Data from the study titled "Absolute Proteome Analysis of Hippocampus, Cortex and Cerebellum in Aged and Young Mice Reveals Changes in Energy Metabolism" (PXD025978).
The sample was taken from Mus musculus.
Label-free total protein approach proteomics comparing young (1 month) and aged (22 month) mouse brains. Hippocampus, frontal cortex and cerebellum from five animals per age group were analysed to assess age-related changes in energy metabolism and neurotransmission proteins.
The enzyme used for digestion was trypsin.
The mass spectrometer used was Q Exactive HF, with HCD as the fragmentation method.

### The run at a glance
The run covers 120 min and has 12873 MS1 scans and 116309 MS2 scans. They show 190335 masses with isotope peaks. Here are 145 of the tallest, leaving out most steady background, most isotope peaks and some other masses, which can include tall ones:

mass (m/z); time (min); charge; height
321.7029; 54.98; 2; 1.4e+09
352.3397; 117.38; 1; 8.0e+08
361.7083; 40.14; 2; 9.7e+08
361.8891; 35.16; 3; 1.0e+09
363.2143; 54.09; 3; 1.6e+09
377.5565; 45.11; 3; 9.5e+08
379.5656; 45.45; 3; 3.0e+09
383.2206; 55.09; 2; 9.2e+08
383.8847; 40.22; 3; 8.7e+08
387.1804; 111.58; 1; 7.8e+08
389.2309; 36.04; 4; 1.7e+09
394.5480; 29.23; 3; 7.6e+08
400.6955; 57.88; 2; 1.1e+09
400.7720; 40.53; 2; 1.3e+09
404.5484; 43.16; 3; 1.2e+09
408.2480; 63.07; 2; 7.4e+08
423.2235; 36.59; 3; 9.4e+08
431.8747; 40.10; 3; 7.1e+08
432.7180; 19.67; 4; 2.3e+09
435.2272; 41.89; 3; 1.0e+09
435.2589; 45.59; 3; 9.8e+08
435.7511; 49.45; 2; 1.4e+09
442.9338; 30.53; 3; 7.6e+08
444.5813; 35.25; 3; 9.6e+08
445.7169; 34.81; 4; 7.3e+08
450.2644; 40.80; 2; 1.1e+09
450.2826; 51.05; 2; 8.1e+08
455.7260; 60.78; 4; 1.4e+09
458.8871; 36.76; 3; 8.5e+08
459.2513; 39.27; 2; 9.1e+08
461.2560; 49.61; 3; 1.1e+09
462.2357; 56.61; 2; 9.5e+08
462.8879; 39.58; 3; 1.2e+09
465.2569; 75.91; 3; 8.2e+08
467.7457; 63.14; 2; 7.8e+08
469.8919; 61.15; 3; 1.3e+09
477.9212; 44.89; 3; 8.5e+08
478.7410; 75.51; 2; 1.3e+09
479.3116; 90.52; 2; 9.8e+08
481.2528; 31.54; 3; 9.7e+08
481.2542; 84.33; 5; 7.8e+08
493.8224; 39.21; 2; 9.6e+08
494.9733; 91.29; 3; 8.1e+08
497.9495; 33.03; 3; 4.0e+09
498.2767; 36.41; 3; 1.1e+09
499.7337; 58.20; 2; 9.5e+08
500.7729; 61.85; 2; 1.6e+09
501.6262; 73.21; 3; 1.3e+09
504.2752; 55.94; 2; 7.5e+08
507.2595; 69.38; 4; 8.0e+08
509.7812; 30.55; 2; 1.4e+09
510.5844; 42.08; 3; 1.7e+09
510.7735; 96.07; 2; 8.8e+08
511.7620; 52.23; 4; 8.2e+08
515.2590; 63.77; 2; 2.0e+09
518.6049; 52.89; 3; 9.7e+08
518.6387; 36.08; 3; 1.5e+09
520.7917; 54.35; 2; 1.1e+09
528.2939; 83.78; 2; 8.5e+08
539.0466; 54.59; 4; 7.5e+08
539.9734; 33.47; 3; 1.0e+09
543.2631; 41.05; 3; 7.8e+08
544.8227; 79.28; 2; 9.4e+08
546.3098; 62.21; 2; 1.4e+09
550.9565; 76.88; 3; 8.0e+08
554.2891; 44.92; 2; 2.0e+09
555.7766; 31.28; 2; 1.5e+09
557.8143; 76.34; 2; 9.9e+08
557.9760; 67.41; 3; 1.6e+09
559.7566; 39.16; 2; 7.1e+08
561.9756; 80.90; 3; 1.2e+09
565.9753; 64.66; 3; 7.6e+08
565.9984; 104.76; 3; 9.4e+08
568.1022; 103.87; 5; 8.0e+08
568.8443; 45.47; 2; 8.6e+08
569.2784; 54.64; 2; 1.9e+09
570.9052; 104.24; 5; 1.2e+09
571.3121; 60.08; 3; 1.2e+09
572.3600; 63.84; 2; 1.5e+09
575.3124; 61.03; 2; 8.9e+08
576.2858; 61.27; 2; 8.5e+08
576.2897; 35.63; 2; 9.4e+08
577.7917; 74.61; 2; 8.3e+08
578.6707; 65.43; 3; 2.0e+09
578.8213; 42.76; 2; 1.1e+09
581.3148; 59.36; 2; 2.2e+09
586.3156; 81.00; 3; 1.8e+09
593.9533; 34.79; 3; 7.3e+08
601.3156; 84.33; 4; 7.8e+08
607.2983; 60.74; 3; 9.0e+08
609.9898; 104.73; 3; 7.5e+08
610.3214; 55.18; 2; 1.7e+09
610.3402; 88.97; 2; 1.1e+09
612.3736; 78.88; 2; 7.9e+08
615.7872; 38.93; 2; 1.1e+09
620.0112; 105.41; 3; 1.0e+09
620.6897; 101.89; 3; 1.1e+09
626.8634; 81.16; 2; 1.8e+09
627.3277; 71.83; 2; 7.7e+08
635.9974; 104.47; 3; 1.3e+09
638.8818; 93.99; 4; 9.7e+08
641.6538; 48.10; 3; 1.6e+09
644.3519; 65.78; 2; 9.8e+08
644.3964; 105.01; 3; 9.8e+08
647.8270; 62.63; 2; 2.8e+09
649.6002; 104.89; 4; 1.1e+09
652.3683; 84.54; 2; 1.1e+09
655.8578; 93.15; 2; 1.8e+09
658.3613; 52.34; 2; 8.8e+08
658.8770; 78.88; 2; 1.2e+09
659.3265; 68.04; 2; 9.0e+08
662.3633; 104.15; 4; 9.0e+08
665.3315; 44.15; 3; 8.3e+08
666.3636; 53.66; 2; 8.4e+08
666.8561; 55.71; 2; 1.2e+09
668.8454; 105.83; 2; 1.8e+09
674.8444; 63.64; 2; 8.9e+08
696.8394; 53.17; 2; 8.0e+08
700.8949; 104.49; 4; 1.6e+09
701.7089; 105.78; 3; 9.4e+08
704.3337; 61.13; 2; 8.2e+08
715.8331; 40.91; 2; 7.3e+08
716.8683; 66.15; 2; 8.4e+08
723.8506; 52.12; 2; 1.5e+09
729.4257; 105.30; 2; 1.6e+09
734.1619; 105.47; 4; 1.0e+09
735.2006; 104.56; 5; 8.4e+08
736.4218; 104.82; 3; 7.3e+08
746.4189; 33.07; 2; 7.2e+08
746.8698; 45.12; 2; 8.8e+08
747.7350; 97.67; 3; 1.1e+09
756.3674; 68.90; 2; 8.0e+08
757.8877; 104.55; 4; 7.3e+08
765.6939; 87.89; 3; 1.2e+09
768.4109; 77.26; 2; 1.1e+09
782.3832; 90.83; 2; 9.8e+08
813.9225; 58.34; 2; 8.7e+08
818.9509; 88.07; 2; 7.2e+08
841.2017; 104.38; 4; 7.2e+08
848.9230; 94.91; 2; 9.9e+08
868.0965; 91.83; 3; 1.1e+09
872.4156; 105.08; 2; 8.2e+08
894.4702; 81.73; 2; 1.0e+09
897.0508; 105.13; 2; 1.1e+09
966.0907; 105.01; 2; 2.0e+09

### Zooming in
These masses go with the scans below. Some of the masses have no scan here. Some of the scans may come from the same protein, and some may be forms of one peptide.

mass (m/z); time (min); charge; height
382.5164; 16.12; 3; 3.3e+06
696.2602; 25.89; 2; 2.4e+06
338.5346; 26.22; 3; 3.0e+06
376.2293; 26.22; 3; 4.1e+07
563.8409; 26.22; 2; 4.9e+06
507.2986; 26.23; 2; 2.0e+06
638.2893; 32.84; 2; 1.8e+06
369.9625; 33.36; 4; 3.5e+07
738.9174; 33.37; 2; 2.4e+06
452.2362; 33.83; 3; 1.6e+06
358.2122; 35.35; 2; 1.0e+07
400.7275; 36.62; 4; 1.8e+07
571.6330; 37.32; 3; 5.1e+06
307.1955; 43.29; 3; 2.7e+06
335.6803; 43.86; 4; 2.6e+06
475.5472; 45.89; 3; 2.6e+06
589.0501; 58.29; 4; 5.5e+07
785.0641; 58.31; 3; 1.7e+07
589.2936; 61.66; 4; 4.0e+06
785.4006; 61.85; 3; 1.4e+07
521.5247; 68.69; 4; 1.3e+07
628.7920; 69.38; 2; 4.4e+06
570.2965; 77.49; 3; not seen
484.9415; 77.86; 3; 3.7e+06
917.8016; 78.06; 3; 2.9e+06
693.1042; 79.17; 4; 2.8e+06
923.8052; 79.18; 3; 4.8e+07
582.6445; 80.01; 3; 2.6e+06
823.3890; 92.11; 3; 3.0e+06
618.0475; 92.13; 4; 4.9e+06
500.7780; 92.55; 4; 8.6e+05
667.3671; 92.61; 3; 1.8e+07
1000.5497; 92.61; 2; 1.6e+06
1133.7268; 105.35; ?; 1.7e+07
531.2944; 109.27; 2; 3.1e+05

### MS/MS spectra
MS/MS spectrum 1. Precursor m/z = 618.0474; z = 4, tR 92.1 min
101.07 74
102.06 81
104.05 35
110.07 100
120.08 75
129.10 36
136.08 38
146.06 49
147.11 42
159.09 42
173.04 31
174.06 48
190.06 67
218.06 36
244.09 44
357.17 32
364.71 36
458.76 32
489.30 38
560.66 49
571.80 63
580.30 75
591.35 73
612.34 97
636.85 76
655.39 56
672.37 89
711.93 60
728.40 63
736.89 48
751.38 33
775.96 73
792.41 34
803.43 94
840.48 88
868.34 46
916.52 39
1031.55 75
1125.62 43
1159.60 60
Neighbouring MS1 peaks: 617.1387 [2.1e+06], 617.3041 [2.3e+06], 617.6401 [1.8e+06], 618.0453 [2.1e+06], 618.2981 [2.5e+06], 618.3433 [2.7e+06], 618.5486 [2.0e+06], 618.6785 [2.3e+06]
Putative peptide: NCFRMTDQEAIQDLWQWRK at M+1
ID confidence: very strong, 99%
Matched peaks:
147.11: y_1 +K
489.30: y_3 +WR
803.43: y_5 +WQ
916.52: y_6 +L
458.76: y_6(2+)
1031.55: y_7 +D
1159.60: y_8 +Q
580.30: y_8(2+)
636.85: y_9(2+) +I
672.37: y_10(2+) +A
736.89: y_11(2+) +E
218.06: b_2 +NC
868.34: b_7
129.10: y_1-H2O
571.80: y_8-NH3(2+)
190.06: a_2
244.09: DQ internal
357.17: IQD internal
101.07: imm(Q)
102.06: imm(E)
104.05: imm(M)
120.08: imm(F)
159.09: imm(W)

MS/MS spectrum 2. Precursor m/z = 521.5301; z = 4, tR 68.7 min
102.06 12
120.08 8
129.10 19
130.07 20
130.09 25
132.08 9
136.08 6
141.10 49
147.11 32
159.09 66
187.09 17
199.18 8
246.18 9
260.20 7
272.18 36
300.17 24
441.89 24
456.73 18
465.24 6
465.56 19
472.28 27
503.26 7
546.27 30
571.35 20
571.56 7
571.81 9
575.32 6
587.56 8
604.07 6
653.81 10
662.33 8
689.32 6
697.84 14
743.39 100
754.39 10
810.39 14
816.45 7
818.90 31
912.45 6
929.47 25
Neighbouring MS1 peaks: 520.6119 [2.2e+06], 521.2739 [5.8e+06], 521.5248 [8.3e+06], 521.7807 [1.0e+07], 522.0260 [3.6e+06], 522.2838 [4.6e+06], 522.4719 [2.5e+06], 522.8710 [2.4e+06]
Putative peptide: RPFRRMNYSDAIEWLK at M+1
ID confidence: moderate, 65%
Matched peaks:
147.11: y_1 +K
260.20: y_2 +L
575.32: y_4 +EW
662.33: b_10(2+)
441.89: b_10(3+)
697.84: b_11(2+) +A
465.56: b_11(3+)
754.39: b_12(2+) +I
503.26: b_12(3+)
818.90: b_13(2+) +E
546.27: b_13(3+)
129.10: y_1-H2O
130.09: y_1-NH3
653.81: b_10-NH3(2+)
689.32: b_11-NH3(2+)
810.39: b_13-NH3(2+)
272.18: WL-CO internal
300.17: WL internal
102.06: imm(E)
120.08: imm(F)
136.08: imm(Y)
159.09: imm(W)

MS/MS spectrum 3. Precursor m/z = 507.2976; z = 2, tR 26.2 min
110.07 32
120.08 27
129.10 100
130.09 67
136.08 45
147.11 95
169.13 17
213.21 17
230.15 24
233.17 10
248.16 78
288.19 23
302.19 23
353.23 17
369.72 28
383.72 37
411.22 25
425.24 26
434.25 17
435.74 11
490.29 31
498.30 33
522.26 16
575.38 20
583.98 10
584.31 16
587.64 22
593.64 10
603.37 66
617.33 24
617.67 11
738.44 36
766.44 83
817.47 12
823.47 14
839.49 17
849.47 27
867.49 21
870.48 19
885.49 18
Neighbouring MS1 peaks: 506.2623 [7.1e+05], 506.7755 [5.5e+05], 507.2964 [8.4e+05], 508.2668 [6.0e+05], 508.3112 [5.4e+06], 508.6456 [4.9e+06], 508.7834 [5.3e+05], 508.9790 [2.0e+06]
Putative peptide: PVRHLYTK
ID confidence: very strong, 99%
Matched peaks:
147.11: y_1 +K
248.16: y_2 +T
411.22: y_3 +Y
817.47: y_6 +RHL
353.23: b_3 +PVR
490.29: b_4 +H
603.37: b_5 +L
302.19: b_5(2+)
766.44: b_6 +Y
383.72: b_6(2+)
867.49: b_7 +T
434.25: b_7(2+)
129.10: y_1-H2O
130.09: y_1-NH3
230.15: y_2-H2O
849.47: b_7-H2O
425.24: b_7-H2O(2+)
169.13: a_2
575.38: a_5
738.44: a_6
839.49: a_7
498.30: precursor-H2O(2+)
110.07: imm(H)
136.08: imm(Y)

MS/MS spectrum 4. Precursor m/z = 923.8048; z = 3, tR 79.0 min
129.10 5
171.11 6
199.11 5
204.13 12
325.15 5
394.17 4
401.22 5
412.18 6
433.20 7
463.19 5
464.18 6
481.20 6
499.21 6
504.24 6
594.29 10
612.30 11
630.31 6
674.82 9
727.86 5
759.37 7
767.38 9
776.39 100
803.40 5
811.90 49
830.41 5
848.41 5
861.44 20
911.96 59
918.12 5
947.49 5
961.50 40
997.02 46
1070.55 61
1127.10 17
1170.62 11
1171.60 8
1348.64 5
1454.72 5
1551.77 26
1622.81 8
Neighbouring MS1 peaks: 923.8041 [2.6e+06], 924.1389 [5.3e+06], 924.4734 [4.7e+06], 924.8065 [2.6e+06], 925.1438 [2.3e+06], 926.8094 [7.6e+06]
Putative peptide: SSGPTSLFAVTVAPPGARQGQQQAGGDGK
ID confidence: strong, 90%
Matched peaks:
204.13: y_2 +GK
433.20: y_5 +GGD
504.24: y_6 +A
1454.72: y_15
727.86: y_15(2+)
1551.77: y_16 +P
776.39: y_16(2+)
1622.81: y_17 +A
811.90: y_17(2+)
861.44: y_18(2+) +V
911.96: y_19(2+) +T
961.50: y_20(2+) +V
997.02: y_21(2+) +A
1070.55: y_22(2+) +F
1127.10: y_23(2+) +L
1170.62: y_24(2+) +S
630.31: b_7
848.41: b_9 +FA
947.49: b_10 +V
129.10: y_1-H2O
767.38: y_16-H2O(2+)
803.40: y_17-NH3(2+)
412.18: b_5-H2O
499.21: b_6-H2O
612.30: b_7-H2O
759.37: b_8-H2O
830.41: b_9-H2O
918.12: precursor-NH3(3+)
171.11: AV internal
199.11: PT internal

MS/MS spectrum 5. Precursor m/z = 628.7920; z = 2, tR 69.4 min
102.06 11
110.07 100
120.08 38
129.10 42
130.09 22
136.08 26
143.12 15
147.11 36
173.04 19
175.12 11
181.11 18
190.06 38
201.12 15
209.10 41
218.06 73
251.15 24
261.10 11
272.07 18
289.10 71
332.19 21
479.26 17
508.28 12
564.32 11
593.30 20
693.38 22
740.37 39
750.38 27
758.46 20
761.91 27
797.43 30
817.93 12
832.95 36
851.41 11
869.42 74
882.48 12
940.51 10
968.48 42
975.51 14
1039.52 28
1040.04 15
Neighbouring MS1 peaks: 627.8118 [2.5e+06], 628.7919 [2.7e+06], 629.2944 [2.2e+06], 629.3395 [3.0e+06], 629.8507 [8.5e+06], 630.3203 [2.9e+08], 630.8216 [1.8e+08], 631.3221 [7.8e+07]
Putative peptide: NCAVEFNFGQK
ID confidence: very strong, 99%
Matched peaks:
147.11: y_1 +K
332.19: y_3 +GQ
479.26: y_4 +F
593.30: y_5 +N
740.37: y_6 +F
869.42: y_7 +E
968.48: y_8 +V
1039.52: y_9 +A
218.06: b_2 +NC
289.10: b_3 +A
129.10: y_1-H2O
130.09: y_1-NH3
851.41: y_7-H2O
272.07: b_3-NH3
190.06: a_2
261.10: a_3
102.06: imm(E)
120.08: imm(F)

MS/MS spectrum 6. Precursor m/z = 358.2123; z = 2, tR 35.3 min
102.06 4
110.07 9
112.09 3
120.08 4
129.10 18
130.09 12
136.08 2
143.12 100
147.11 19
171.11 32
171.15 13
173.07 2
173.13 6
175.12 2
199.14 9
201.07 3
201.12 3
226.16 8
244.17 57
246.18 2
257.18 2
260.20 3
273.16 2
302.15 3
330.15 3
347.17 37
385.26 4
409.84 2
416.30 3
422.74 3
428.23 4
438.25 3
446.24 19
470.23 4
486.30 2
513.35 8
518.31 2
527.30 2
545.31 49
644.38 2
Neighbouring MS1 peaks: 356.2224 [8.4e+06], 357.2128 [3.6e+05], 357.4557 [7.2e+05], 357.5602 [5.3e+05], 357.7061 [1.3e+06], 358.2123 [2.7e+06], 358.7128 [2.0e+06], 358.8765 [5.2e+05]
Putative peptide: AVVVCPK
ID confidence: very strong, 99%
Matched peaks:
147.11: y_1 +K
244.17: y_2 +P
347.17: y_3 +C
446.24: y_4 +V
545.31: y_5 +V
273.16: y_5(2+)
644.38: y_6 +V
171.11: b_2 +AV
129.10: y_1-H2O
130.09: y_1-NH3
226.16: y_2-H2O
330.15: y_3-NH3
428.23: y_4-H2O
143.12: a_2
171.15: VV-CO internal
173.07: CP-CO internal
199.14: VV internal
201.07: CP internal
302.15: VVC internal

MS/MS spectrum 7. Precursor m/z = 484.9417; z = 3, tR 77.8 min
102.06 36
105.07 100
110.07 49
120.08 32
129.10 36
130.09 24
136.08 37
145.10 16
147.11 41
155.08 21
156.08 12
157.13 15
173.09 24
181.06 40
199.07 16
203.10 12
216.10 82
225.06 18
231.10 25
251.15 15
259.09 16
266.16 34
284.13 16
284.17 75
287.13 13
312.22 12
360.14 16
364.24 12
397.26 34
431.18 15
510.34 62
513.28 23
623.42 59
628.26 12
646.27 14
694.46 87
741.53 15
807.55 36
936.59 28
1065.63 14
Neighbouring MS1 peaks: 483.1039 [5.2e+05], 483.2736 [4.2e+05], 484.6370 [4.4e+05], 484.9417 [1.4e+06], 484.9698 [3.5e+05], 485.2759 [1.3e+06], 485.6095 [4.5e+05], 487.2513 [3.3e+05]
Putative peptide: SQATEELAILIHK
ID confidence: very strong, 99%
Matched peaks:
147.11: y_1 +K
284.17: y_2 +H
397.26: y_3 +I
510.34: y_4 +L
623.42: y_5 +I
312.22: y_5(2+)
694.46: y_6 +A
807.55: y_7 +L
936.59: y_8 +E
1065.63: y_9 +E
216.10: b_2 +SQ
287.13: b_3 +A
646.27: b_6 +TEE
129.10: y_1-H2O
130.09: y_1-NH3
266.16: y_2-H2O
199.07: b_2-NH3
628.26: b_6-H2O
145.10: AT-CO internal
155.08: AT-H2O internal
173.09: AT internal
203.10: TE-CO internal
231.10: TE internal
251.15: IH internal
259.09: EE internal
360.14: TEE internal
364.24: LIH internal
431.18: ATEE internal
102.06: imm(E)
110.07: imm(H)

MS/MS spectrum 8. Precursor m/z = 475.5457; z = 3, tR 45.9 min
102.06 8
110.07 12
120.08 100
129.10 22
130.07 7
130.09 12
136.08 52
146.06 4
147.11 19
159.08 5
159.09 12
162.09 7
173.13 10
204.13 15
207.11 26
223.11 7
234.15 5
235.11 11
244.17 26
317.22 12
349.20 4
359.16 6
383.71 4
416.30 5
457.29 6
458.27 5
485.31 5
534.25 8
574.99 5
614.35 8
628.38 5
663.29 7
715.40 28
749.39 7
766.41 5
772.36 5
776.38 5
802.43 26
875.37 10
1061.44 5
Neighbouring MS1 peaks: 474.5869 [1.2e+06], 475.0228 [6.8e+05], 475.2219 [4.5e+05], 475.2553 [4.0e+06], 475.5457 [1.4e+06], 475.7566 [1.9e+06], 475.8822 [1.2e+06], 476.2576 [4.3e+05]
Putative peptide: YSIWCSTEHGNK
ID confidence: strong, 90%
Matched peaks:
147.11: y_1 +K
772.36: y_7
875.37: y_8 +C
1061.44: y_9 +W
129.10: y_1-H2O
130.09: y_1-NH3
223.11: a_2
102.06: imm(E)
110.07: imm(H)
136.08: imm(Y)
159.09: imm(W)
Probable co-eluting peptide: FSTEQLPK [z=2] - b_2 235.11, y_2 244.17, y_4 485.31, y_5 614.35, y_6 715.40, y_7 802.43

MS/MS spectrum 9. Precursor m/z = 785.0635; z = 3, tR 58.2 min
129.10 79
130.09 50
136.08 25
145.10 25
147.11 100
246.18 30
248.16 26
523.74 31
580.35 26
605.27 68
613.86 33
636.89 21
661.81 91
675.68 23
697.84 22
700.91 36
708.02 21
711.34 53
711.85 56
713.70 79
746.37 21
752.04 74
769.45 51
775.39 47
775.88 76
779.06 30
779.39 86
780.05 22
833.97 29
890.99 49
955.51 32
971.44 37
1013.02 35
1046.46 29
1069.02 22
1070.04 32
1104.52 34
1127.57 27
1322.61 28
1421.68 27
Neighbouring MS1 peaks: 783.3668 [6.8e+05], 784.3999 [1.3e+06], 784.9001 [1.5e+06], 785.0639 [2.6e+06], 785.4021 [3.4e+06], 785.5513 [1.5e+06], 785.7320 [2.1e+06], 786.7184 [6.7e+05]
Putative peptide: VDNDENEHQLSLRTVSLGAGAK
ID confidence: very strong, 99%
Matched peaks:
147.11: y_1 +K
580.35: y_12(2+)
636.89: y_13(2+) +L
700.91: y_14(2+) +Q
769.45: y_15(2+) +H
833.97: y_16(2+) +E
890.99: y_17(2+) +N
955.51: y_18(2+) +E
1013.02: y_19(2+) +D
675.68: y_19(3+)
1070.04: y_20(2+) +N
713.70: y_20(3+)
1127.57: y_21(2+) +D
752.04: y_21(3+)
129.10: y_1-H2O
130.09: y_1-NH3
779.06: precursor-H2O(3+)
779.39: precursor-NH3(3+)

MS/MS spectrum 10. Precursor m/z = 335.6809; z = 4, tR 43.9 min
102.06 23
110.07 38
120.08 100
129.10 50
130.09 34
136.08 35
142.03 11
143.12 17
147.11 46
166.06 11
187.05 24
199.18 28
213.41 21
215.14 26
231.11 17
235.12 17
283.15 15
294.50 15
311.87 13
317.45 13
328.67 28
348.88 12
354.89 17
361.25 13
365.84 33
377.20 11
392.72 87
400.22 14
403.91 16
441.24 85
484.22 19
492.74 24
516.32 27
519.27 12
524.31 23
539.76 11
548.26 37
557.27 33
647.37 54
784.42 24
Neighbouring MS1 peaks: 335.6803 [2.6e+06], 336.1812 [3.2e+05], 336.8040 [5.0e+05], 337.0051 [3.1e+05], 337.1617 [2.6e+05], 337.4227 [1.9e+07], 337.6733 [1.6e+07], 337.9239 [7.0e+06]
Putative peptide: LLECPHMNVRK
ID confidence: very strong, 99%
Matched peaks:
147.11: y_1 +K
516.32: y_4 +NVR
647.37: y_5 +M
784.42: y_6 +H
392.72: y_6(2+)
441.24: y_7(2+) +P
294.50: y_7(3+)
492.74: y_8(2+) +C
557.27: y_9(2+) +E
129.10: y_1-H2O
130.09: y_1-NH3
548.26: y_9-H2O(2+)
199.18: a_2
235.12: PH internal
102.06: imm(E)
110.07: imm(H)

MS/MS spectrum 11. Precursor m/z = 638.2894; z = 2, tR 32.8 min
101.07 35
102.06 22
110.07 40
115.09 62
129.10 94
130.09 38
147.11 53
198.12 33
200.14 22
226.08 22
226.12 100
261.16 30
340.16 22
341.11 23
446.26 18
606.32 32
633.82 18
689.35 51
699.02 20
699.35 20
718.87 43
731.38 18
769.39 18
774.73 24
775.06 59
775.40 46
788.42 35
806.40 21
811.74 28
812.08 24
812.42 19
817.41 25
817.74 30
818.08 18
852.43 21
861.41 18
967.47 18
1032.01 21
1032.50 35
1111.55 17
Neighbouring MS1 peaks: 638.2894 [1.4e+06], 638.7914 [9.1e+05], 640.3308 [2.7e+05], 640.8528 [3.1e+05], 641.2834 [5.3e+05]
Putative peptide: ENDEVNEGELK
ID confidence: very strong, 99%
Matched peaks:
147.11: y_1 +K
446.26: y_4 +GEL
689.35: y_6 +NE
788.42: y_7 +V
1032.50: y_9 +DE
129.10: y_1-H2O
130.09: y_1-NH3
226.08: b_2-H2O
341.11: b_3-H2O
102.06: a_1

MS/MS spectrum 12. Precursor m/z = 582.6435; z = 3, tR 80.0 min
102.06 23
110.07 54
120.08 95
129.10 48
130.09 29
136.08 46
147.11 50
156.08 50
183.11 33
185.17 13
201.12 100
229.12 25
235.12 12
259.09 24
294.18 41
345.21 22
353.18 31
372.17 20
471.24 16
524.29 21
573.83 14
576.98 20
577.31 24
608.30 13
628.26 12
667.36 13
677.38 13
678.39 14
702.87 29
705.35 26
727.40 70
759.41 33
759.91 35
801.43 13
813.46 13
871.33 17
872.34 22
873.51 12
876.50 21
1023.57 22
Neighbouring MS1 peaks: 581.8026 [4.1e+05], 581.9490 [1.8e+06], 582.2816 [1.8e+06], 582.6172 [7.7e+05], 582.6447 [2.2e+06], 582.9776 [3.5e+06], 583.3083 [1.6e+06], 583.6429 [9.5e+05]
Putative peptide: EVLADRPLFPHVLCH
ID confidence: very strong, 99%
Matched peaks:
156.08: y_1 +H
259.09: y_2 +C
372.17: y_3 +L
471.24: y_4 +V
608.30: y_5 +H
705.35: y_6 +P
353.18: y_6(2+)
702.87: y_12(2+)
759.41: y_13(2+) +L
229.12: b_2 +EV
876.50: b_8-H2O
1023.57: b_9-H2O
102.06: a_1
201.12: a_2
576.98: precursor-NH3(3+)
235.12: PH internal
110.07: imm(H)
120.08: imm(F)
577.31: precursor-NH3(3+) M+1
759.91: y_13(2+) M+1

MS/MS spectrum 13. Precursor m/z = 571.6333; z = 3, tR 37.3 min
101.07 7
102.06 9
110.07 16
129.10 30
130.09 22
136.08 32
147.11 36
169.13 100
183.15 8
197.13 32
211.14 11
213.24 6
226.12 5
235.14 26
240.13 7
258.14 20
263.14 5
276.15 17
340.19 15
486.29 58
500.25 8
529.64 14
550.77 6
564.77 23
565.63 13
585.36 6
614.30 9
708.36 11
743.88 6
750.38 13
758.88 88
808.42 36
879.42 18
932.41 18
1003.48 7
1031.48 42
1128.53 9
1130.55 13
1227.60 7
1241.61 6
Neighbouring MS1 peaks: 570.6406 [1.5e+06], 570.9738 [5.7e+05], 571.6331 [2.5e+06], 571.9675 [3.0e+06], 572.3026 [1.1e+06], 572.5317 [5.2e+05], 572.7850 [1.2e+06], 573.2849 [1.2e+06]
Putative peptide: PVTNSRDTQEVPLEK
ID confidence: very strong, 99%
Matched peaks:
147.11: y_1 +K
276.15: y_2 +E
486.29: y_4 +PL
585.36: y_5 +V
708.36: y_12(2+)
758.88: y_13(2+) +T
808.42: y_14(2+) +V
197.13: b_2 +PV
500.25: b_9(2+)
1128.53: b_10 +E
564.77: b_10(2+)
1227.60: b_11 +V
614.30: b_11(2+)
129.10: y_1-H2O
130.09: y_1-NH3
258.14: y_2-H2O
750.38: y_13-NH3(2+)
169.13: a_2
565.63: precursor-H2O(3+)
183.15: PL-CO internal
211.14: PL internal
340.19: PLE internal
101.07: imm(Q)
102.06: imm(E)

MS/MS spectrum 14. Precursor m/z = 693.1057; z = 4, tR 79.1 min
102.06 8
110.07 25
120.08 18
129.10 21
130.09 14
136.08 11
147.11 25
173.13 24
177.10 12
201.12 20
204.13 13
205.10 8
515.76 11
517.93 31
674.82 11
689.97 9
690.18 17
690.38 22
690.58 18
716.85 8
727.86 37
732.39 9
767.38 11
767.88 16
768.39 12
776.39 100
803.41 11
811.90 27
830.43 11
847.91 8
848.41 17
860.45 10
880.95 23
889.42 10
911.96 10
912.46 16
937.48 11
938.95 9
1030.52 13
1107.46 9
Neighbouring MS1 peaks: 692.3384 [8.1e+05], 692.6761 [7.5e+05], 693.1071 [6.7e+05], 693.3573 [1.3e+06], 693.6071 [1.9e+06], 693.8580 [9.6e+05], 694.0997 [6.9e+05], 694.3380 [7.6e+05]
The same neutral mass as scan 4, in a different charge state and at about the same time. Recurring here: scan 4's b_9, y_2, y_15(2+), y_16(2+), y_17(2+) and y_19(2+).
Putative peptide: SSGPTSLFAVTVAPPGARQGQQQAGGDGK
ID confidence: strong, 90%
Matched peaks:
147.11: y_1 +K
204.13: y_2 +G
727.86: y_15(2+)
776.39: y_16(2+) +P
517.93: y_16(3+)
811.90: y_17(2+) +A
911.96: y_19(2+) +TV
848.41: b_9
129.10: y_1-H2O
130.09: y_1-NH3
767.38: y_16-H2O(2+)
767.88: y_16-NH3(2+)
1030.52: b_11-H2O
173.13: SL-CO internal
201.12: SL internal
120.08: imm(F)
912.46: y_19(2+) M+1

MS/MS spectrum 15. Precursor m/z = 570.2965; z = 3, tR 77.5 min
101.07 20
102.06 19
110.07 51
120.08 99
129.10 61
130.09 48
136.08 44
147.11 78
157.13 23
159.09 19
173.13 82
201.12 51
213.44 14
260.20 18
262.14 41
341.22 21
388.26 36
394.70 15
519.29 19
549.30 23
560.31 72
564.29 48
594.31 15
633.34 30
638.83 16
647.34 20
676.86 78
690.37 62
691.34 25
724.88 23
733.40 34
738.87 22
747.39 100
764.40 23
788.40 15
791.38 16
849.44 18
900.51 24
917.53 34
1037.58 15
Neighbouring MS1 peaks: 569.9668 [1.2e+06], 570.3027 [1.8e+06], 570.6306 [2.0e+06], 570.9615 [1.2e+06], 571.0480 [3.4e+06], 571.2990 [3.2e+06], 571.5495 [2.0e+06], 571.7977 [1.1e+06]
Putative peptide: QDISSLRYELLEDK
ID confidence: strong, 90%
Matched peaks:
147.11: y_1 +K
262.14: y_2 +D
633.34: y_10(2+)
676.86: y_11(2+) +S
733.40: y_12(2+) +I
129.10: y_1-H2O
130.09: y_1-NH3
724.88: y_12-NH3(2+)
594.31: b_10-H2O(2+)
101.07: a_1
564.29: precursor-H2O(3+)
102.06: imm(E)
136.08: imm(Y)

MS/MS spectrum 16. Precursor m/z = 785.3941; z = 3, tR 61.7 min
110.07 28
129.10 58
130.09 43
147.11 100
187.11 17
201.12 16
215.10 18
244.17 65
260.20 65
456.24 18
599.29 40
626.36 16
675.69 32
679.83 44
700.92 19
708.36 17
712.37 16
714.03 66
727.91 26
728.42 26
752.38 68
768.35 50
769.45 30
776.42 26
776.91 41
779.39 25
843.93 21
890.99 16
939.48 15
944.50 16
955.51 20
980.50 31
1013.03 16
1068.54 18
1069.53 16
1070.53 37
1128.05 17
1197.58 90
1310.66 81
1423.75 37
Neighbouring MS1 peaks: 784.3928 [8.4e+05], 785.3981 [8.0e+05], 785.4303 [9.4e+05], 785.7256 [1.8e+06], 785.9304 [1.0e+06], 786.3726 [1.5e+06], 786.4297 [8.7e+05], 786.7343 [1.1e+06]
Relative to scan 9, the neutral mass is about 0.99 Da heavier. The peaks in common include scan 9's y_1, y_14(2+), y_15(2+), y_17(2+), y_18(2+), y_19(2+) and y_19(3+). Shifted by that mass, divided by the ion's charge: that scan's y_20(2+) to 1070.53, y_20(3+) to 714.03, y_21(2+) to 1128.05.
Putative peptide: VDN[Deamidated]DENEHQLSLRTVSLGAGAK
ID confidence: strong, 90%
Matched peaks:
147.11: y_1 +K
700.92: y_14(2+)
769.45: y_15(2+) +H
890.99: y_17(2+) +NE
955.51: y_18(2+) +E
1013.03: y_19(2+) +D
675.69: y_19(3+)
1070.53: y_20(2+) +N[Deamidated]
714.03: y_20(3+)
1128.05: y_21(2+) +D
215.10: b_2 +VD
129.10: y_1-H2O
130.09: y_1-NH3
201.12: y_2-NH3
187.11: a_2
779.39: precursor-H2O(3+)
110.07: imm(H)

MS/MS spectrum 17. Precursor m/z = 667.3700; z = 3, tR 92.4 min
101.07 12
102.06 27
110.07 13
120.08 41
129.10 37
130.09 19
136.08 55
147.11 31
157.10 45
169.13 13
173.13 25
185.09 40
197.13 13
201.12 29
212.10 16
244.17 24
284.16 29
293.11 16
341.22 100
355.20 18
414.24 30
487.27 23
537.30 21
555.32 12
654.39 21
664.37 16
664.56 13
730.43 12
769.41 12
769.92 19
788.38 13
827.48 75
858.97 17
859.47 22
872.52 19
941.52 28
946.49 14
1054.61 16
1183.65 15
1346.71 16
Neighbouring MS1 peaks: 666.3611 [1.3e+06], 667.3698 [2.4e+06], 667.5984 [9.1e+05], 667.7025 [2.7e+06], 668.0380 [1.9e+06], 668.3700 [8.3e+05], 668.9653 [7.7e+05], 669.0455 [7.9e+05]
Putative peptide: SPVASIVYELNPNFKPPK
ID confidence: very strong, 99%
Matched peaks:
147.11: y_1 +K
244.17: y_2 +P
341.22: y_3 +P
730.43: y_6 +NFK
827.48: y_7 +P
414.24: y_7(2+)
941.52: y_8 +N
1054.61: y_9 +L
1183.65: y_10 +E
1346.71: y_11 +Y
858.97: y_15(2+)
185.09: b_2 +SP
284.16: b_3 +V
355.20: b_4 +A
555.32: b_6 +SI
654.39: b_7 +V
946.49: b_9 +YE
129.10: y_1-H2O
130.09: y_1-NH3
537.30: b_6-H2O
157.10: a_2
169.13: PV-CO internal
173.13: SI-CO internal
197.13: PV internal
201.12: SI internal
212.10: NP internal
293.11: YE internal
487.27: PNFK internal
102.06: imm(E)
120.08: imm(F)
136.08: imm(Y)
859.47: y_15(2+) M+1

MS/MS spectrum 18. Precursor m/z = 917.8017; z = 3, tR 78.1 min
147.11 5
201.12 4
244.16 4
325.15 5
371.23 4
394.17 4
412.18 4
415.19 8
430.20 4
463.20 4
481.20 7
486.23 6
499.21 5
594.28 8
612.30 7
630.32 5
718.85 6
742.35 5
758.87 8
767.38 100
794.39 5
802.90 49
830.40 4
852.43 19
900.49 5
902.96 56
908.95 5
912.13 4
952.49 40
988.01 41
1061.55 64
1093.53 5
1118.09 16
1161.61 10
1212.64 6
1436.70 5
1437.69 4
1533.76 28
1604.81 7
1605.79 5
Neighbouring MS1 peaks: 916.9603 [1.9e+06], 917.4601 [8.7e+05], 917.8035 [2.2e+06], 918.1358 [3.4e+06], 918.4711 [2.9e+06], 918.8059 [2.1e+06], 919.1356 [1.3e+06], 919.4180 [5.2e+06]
Compared with scan 4, the neutral mass is about 18.01 Da lighter. The peaks in common include that scan's b_7. Moved by the same mass, divided by the ion's charge: scan 4's y_5 to 415.19, y_6 to 486.23, y_15 to 1436.70, y_15(2+) to 718.85, y_16 to 1533.76.
Putative peptide: SSGPTSLFAVTVAPPGARQGQQQAGGD[Dehydrated]GK
ID confidence: strong, 85%
Matched peaks:
147.11: y_1 +K
415.19: y_5
486.23: y_6 +A
742.35: y_8 +QQ
1436.70: y_15
718.85: y_15(2+)
1533.76: y_16 +P
767.38: y_16(2+)
1604.81: y_17 +A
802.90: y_17(2+)
852.43: y_18(2+) +V
902.96: y_19(2+) +T
952.49: y_20(2+) +V
988.01: y_21(2+) +A
1061.55: y_22(2+) +F
1118.09: y_23(2+) +L
1161.61: y_24(2+) +S
430.20: b_5
630.32: b_7 +SL
758.87: y_16-NH3(2+)
794.39: y_17-NH3(2+)
412.18: b_5-H2O
499.21: b_6-H2O
612.30: b_7-H2O
830.40: b_9-H2O
912.13: precursor-NH3(3+)
201.12: SL internal
371.23: AVTV internal

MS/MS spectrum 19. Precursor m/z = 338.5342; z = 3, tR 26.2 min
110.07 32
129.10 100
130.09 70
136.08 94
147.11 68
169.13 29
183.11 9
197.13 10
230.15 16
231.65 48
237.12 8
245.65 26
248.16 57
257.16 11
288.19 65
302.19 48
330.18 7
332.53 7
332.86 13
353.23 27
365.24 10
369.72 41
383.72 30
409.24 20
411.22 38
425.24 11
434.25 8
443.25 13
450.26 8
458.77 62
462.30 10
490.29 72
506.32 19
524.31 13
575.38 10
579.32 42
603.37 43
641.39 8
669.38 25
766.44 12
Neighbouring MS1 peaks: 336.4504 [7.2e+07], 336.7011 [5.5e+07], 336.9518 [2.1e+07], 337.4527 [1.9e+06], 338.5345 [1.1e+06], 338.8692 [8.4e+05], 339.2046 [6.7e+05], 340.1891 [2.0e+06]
The same neutral mass as scan 3, in a different charge state and at about the same time. The peaks in common include that scan's b_5, b_5(2+), b_6, b_6(2+), b_7(2+), y_1, y_2 and y_3.
Putative peptide: PVRHLYTK
ID confidence: very strong, 99%
Matched peaks:
147.11: y_1 +K
248.16: y_2 +T
411.22: y_3 +Y
524.31: y_4 +L
409.24: y_6(2+) +RH
458.77: y_7(2+) +V
197.13: b_2 +PV
353.23: b_3 +R
490.29: b_4 +H
245.65: b_4(2+)
603.37: b_5 +L
302.19: b_5(2+)
766.44: b_6 +Y
383.72: b_6(2+)
434.25: b_7(2+) +T
129.10: y_1-H2O
130.09: y_1-NH3
230.15: y_2-H2O
450.26: y_7-NH3(2+)
425.24: b_7-H2O(2+)
169.13: a_2
462.30: a_4
575.38: a_5
332.53: precursor-H2O(3+)
332.86: precursor-NH3(3+)
506.32: VRHL internal
110.07: imm(H)
136.08: imm(Y)

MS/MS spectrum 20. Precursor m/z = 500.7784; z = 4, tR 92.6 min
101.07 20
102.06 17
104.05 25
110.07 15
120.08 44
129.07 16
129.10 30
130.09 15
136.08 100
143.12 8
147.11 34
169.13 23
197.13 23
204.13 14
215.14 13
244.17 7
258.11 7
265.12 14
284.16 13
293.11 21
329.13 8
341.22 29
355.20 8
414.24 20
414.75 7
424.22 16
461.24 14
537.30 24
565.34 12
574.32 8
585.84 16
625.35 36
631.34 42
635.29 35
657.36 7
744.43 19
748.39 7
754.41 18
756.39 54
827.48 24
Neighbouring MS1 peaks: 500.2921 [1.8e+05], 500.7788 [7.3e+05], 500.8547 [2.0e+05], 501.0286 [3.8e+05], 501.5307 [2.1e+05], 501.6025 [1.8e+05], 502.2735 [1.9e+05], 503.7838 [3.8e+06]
The same neutral mass as scan 17, in a different charge state and at about the same time. Recurring here: scan 17's b_3, b_4, y_1, y_2, y_3, y_7 and y_7(2+).
Putative peptide: SPVASIVYELNPNFKPPK
ID confidence: strong, 90%
Matched peaks:
147.11: y_1 +K
244.17: y_2 +P
341.22: y_3 +P
827.48: y_7
414.24: y_7(2+)
284.16: b_3 +SPV
355.20: b_4 +A
129.10: y_1-H2O
130.09: y_1-NH3
424.22: b_5-H2O
537.30: b_6-H2O
102.06: imm(E)
120.08: imm(F)
136.08: imm(Y)

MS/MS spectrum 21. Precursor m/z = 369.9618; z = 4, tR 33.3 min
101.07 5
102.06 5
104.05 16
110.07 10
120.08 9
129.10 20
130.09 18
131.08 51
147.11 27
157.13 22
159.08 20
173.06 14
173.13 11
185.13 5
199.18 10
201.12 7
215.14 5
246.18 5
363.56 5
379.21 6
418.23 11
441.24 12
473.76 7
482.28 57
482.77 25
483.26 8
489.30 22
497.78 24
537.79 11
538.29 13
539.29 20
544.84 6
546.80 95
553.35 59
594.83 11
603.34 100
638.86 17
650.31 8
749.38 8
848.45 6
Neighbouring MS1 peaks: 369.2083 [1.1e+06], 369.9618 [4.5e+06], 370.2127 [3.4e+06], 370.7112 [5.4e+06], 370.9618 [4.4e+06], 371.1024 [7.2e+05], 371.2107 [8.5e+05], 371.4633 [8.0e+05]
Putative peptide: ISALEGYRGQRVK
ID confidence: very strong, 99%
Matched peaks:
147.11: y_1 +K
246.18: y_2 +V
482.28: y_8(2+)
546.80: y_9(2+) +E
603.34: y_10(2+) +L
638.86: y_11(2+) +A
201.12: b_2 +IS
129.10: y_1-H2O
130.09: y_1-NH3
473.76: y_8-NH3(2+)
537.79: y_9-H2O(2+)
594.83: y_10-NH3(2+)
173.13: a_2
131.08: SA-CO internal
157.13: AL-CO internal
159.08: SA internal
185.13: AL internal
101.07: imm(Q)
102.06: imm(E)
538.29: y_9-H2O(2+) M+1

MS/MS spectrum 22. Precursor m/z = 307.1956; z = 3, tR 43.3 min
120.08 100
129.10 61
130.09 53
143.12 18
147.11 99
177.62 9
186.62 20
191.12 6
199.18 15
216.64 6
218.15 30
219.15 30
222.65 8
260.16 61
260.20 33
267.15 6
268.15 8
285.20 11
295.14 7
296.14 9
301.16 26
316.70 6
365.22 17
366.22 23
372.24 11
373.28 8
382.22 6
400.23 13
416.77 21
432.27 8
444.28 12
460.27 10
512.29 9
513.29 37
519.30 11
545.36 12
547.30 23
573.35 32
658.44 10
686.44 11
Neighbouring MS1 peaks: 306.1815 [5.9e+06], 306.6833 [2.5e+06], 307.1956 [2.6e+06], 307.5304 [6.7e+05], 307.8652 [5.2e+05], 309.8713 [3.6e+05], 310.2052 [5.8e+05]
Putative peptide: SGRVFIIK
ID confidence: very strong, 99%
Matched peaks:
147.11: y_1 +K
260.20: y_2 +I
373.28: y_3 +I
416.77: y_7(2+)
301.16: b_3 +SGR
400.23: b_4 +V
547.30: b_5 +F
129.10: y_1-H2O
130.09: y_1-NH3
382.22: b_4-H2O
372.24: a_4
519.30: a_5
460.27: GRVF internal
120.08: imm(F)

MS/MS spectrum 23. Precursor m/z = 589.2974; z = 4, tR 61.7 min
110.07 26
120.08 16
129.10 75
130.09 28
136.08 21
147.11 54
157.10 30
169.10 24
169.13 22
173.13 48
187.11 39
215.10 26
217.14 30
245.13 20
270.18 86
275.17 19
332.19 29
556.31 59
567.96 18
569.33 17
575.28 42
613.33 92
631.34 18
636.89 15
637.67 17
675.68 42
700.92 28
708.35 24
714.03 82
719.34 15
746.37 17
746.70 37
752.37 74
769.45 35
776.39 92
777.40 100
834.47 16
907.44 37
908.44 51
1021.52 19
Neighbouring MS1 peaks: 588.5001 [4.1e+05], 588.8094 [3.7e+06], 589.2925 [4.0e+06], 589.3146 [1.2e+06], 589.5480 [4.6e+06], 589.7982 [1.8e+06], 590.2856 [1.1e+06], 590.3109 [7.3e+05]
Putative peptide: VDN[Deamidated]DENEHQLSLRTVSLGAGAK
ID confidence: weak, 45%
Also possible: VDNDEN[Deamidated]EHQLSLRTVSLGAGAK - very weak, 35%; VDNDENEHQLSLRTVSLGAGAK at M+1 - very weak, 5%
Matched peaks (best match):
147.11: y_1 +K
275.17: y_3 +GA
636.89: y_13(2+)
700.92: y_14(2+) +Q
769.45: y_15(2+) +H
556.31: y_16(3+) +E
675.68: y_19(3+) +DEN
714.03: y_20(3+) +N[Deamidated]
752.37: y_21(3+) +D
215.10: b_2 +VD
129.10: y_1-H2O
130.09: y_1-NH3
187.11: a_2
110.07: imm(H)

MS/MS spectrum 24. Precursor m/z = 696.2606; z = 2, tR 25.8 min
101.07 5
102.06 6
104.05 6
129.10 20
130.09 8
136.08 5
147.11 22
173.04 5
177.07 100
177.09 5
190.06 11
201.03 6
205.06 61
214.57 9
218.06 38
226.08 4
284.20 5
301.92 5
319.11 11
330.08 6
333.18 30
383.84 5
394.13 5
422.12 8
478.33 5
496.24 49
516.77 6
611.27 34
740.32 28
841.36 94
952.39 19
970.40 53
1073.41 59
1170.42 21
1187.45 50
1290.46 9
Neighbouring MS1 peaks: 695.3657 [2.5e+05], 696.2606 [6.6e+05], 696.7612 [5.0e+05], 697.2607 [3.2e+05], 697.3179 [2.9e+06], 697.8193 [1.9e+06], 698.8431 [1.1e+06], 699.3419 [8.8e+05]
Putative peptide: TCNCETEDYGEK
ID confidence: very strong, 99%
Matched peaks:
147.11: y_1 +K
333.18: y_3 +GE
496.24: y_4 +Y
611.27: y_5 +D
740.32: y_6 +E
841.36: y_7 +T
970.40: y_8 +E
1073.41: y_9 +C
1187.45: y_10 +N
1290.46: y_11 +C
205.06: b_2 +TC
319.11: b_3 +N
422.12: b_4 +C
129.10: y_1-H2O
130.09: y_1-NH3
952.39: y_8-H2O
1170.42: y_10-NH3
177.07: a_2
190.06: CN-CO internal
218.06: CN internal
102.06: imm(E)
136.08: imm(Y)

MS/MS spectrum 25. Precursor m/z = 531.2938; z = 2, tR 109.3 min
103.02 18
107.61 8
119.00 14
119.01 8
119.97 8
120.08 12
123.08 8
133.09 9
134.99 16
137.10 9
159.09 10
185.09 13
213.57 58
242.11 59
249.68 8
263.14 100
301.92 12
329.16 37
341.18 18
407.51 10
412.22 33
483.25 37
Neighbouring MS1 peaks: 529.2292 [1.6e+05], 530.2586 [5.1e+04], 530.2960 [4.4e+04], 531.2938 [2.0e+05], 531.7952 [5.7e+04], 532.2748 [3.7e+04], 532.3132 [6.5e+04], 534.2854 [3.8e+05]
Putative peptide: no confident match

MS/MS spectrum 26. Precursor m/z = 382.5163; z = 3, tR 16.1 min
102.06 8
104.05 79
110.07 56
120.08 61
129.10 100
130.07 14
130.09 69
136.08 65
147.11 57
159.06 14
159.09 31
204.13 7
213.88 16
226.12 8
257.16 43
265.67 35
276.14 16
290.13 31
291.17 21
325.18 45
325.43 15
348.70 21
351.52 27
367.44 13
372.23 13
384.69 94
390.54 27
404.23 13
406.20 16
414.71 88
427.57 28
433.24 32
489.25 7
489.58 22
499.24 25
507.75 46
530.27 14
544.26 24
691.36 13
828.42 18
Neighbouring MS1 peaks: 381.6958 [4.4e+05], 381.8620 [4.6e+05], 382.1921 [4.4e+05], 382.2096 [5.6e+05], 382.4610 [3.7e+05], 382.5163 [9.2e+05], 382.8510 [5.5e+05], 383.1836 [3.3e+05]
Putative peptide: MWHREQMK
ID confidence: very strong, 99%
Matched peaks:
147.11: y_1 +K
691.36: y_5
828.42: y_6 +H
414.71: y_6(2+)
507.75: y_7(2+) +W
129.10: y_1-H2O
130.09: y_1-NH3
406.20: y_6-NH3(2+)
499.24: y_7-NH3(2+)
290.13: a_2
102.06: imm(E)
104.05: imm(M)
110.07: imm(H)
159.09: imm(W)

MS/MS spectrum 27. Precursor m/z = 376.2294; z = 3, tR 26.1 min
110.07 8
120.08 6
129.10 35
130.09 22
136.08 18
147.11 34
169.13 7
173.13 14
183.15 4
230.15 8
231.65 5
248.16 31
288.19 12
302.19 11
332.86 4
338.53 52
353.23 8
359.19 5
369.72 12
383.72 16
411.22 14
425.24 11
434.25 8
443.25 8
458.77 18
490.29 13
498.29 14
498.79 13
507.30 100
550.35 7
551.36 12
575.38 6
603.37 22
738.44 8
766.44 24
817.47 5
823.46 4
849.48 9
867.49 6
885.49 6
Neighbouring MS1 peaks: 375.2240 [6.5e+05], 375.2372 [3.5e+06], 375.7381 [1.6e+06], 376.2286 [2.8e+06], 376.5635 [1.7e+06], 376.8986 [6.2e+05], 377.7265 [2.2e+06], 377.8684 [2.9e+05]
Relative to scan 19, the neutral mass is about 113.09 Da heavier. The two peak together, so the shorter may have broken off the longer in the ion source. Recurring here: scan 19's y_1, y_2, y_3 and y_7(2+). Moved by the same mass, divided by the ion's charge: that scan's b_4 to 603.37 (b_5 here), b_4(2+) to 302.19 (b_5(2+) here).
Putative peptide: IPVRHLYTK
ID confidence: very strong, 99%
Matched peaks:
147.11: y_1 +K
248.16: y_2 +T
411.22: y_3 +Y
817.47: y_6 +RHL
458.77: y_7(2+) +V
507.30: y_8(2+) +P
338.53: y_8(3+)
603.37: b_5
302.19: b_5(2+)
129.10: y_1-H2O
130.09: y_1-NH3
230.15: y_2-H2O
498.29: y_8-H2O(2+)
498.79: y_8-NH3(2+)
183.15: a_2
575.38: a_5
353.23: PVR internal
490.29: PVRH internal
766.44: PVRHLY internal
110.07: imm(H)
136.08: imm(Y)

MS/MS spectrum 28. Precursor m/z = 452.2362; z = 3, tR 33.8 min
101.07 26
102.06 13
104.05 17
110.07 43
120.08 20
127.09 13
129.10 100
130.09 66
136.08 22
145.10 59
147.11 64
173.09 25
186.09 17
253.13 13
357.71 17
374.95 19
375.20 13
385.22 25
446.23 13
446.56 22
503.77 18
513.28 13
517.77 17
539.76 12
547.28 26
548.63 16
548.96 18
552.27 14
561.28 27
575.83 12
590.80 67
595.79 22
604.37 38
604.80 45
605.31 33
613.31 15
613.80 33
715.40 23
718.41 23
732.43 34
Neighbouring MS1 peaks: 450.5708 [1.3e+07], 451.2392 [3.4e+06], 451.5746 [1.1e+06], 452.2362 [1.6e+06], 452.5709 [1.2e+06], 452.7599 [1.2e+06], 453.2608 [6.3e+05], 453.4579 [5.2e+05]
Putative peptide: RLDGAFRSMSSK
ID confidence: strong, 90%
Matched peaks:
147.11: y_1 +K
385.22: b_3 +RLD
513.28: b_5 +GA
517.77: b_9(2+)
561.28: b_10(2+) +S
604.80: b_11(2+) +S
129.10: y_1-H2O
130.09: y_1-NH3
590.80: y_11-H2O(2+)
127.09: b_2-NH3(2+)
552.27: b_10-H2O(2+)
595.79: b_11-H2O(2+)
446.23: precursor-H2O(3+)
446.56: precursor-NH3(3+)
104.05: imm(M)
120.08: imm(F)

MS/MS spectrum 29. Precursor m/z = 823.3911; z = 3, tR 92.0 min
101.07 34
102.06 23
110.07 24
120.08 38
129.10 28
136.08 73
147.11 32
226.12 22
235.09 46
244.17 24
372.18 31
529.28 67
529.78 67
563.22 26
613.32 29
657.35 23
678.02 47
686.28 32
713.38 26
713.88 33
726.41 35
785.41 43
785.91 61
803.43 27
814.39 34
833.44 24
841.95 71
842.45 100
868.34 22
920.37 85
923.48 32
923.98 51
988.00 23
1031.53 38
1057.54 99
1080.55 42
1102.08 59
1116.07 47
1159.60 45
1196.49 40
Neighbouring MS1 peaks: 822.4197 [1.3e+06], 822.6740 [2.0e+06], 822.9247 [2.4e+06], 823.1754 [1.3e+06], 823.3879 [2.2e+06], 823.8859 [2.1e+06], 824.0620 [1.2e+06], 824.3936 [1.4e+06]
Putative peptide: NCFRMTDQEAIQDLWQWRK
ID confidence: strong, 90%
Matched peaks:
147.11: y_1 +K
803.43: y_5
1031.53: y_7 +DL
1159.60: y_8 +Q
868.34: b_7
563.22: b_9(2+) +QE
1196.49: b_10 +A
129.10: y_1-H2O
101.07: imm(Q)
102.06: imm(E)
120.08: imm(F)

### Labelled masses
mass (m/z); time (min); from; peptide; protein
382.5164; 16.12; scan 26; MWHREQMK; Nars1
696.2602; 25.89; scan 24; TCNCETEDYGEK; Hnrnpu
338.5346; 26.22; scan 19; PVRHLYTK; Hnrnpu
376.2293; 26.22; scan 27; IPVRHLYTK; Hnrnpu
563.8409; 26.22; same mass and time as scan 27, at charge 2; IPVRHLYTK; Hnrnpu
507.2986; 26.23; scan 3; PVRHLYTK; Hnrnpu
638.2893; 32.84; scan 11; ENDEVNEGELK; Trpc3 (or a close relative)
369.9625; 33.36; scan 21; ISALEGYRGQRVK; Nars1
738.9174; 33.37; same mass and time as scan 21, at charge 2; ISALEGYRGQRVK; Nars1
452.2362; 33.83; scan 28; RLDGAFRSMSSK; Ythdf1
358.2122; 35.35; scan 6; AVVVCPK; Hnrnpu
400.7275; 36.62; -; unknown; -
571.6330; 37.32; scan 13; PVTNSRDTQEVPLEK; Ythdf1 (or a close relative)
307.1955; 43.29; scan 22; SGRVFIIK; Ythdf1
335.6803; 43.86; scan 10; LLECPHMNVRK; Ipo4
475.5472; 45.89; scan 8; YSIWCSTEHGNK; Ythdf1 (or a close relative)
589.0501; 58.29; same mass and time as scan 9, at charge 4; VDNDENEHQLSLRTVSLGAGAK; Npm1
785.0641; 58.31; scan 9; VDNDENEHQLSLRTVSLGAGAK; Npm1
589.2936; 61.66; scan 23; VDN[Deamidated]DENEHQLSLRTVSLGAGAK (modification uncertain); Npm1
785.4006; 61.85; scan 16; VDN[Deamidated]DENEHQLSLRTVSLGAGAK; Npm1
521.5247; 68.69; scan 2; RPFRRMNYSDAIEWLK at M+1 (uncertain); Nars1, if the peptide is right
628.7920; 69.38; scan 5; NCAVEFNFGQK; Hnrnpu
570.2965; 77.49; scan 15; QDISSLRYELLEDK; Trpc3
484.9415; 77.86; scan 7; SQATEELAILIHK; Trpc3
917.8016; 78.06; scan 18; SSGPTSLFAVTVAPPGARQGQQQAGGD[Dehydrated]GK; Hnrnpu
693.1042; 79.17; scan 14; SSGPTSLFAVTVAPPGARQGQQQAGGDGK; Hnrnpu
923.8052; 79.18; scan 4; SSGPTSLFAVTVAPPGARQGQQQAGGDGK; Hnrnpu
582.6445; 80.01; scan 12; EVLADRPLFPHVLCH; Hnrnpu
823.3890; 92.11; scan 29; NCFRMTDQEAIQDLWQWRK; Npm1
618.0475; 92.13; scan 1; NCFRMTDQEAIQDLWQWRK at M+1; Npm1
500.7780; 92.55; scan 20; SPVASIVYELNPNFKPPK; Nars1
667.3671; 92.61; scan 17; SPVASIVYELNPNFKPPK; Nars1
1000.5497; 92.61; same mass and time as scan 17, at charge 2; SPVASIVYELNPNFKPPK; Nars1
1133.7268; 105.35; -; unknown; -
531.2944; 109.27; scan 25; unknown; -

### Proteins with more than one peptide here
- Scans 1, 9, 16, 23 and 29: 2 peptides of Nucleophosmin (Npm1, Q61937). These scans cover residues 33-54 and 272-290 of its 292 residues.
- Scans 3, 4, 5, 6, 12, 14, 18, 19, 24 and 27: 7 peptides of Heterogeneous nuclear ribonucleoprotein U (Hnrnpu, Q8VEK3). These scans cover residues 182-210, 320-328, 364-375, 413-438 and 579-585 of its 800 residues.
- Scans 7, 11 and 15: 3 peptides of Short transient receptor potential channel 3 (Trpc3, Q9QZC1). These scans cover residues 857-867 and 871-897 of its 910 residues. 1 of the peptides could also come from a close relative.
- Scans 8, 13, 22 and 28: 4 peptides of YTH domain-containing family protein 1 (Ythdf1, P59326). These scans cover residues 388-395, 408-431 and 501-515 of its 559 residues. 2 of the peptides could also come from a close relative.
- Scans 17, 20, 21 and 26: 3 peptides of Asparagine--tRNA ligase, cytoplasmic (Nars1, Q8BP47). These scans cover residues 80-87, 128-140 and 379-396 of its 559 residues. Scan 2 may belong here too.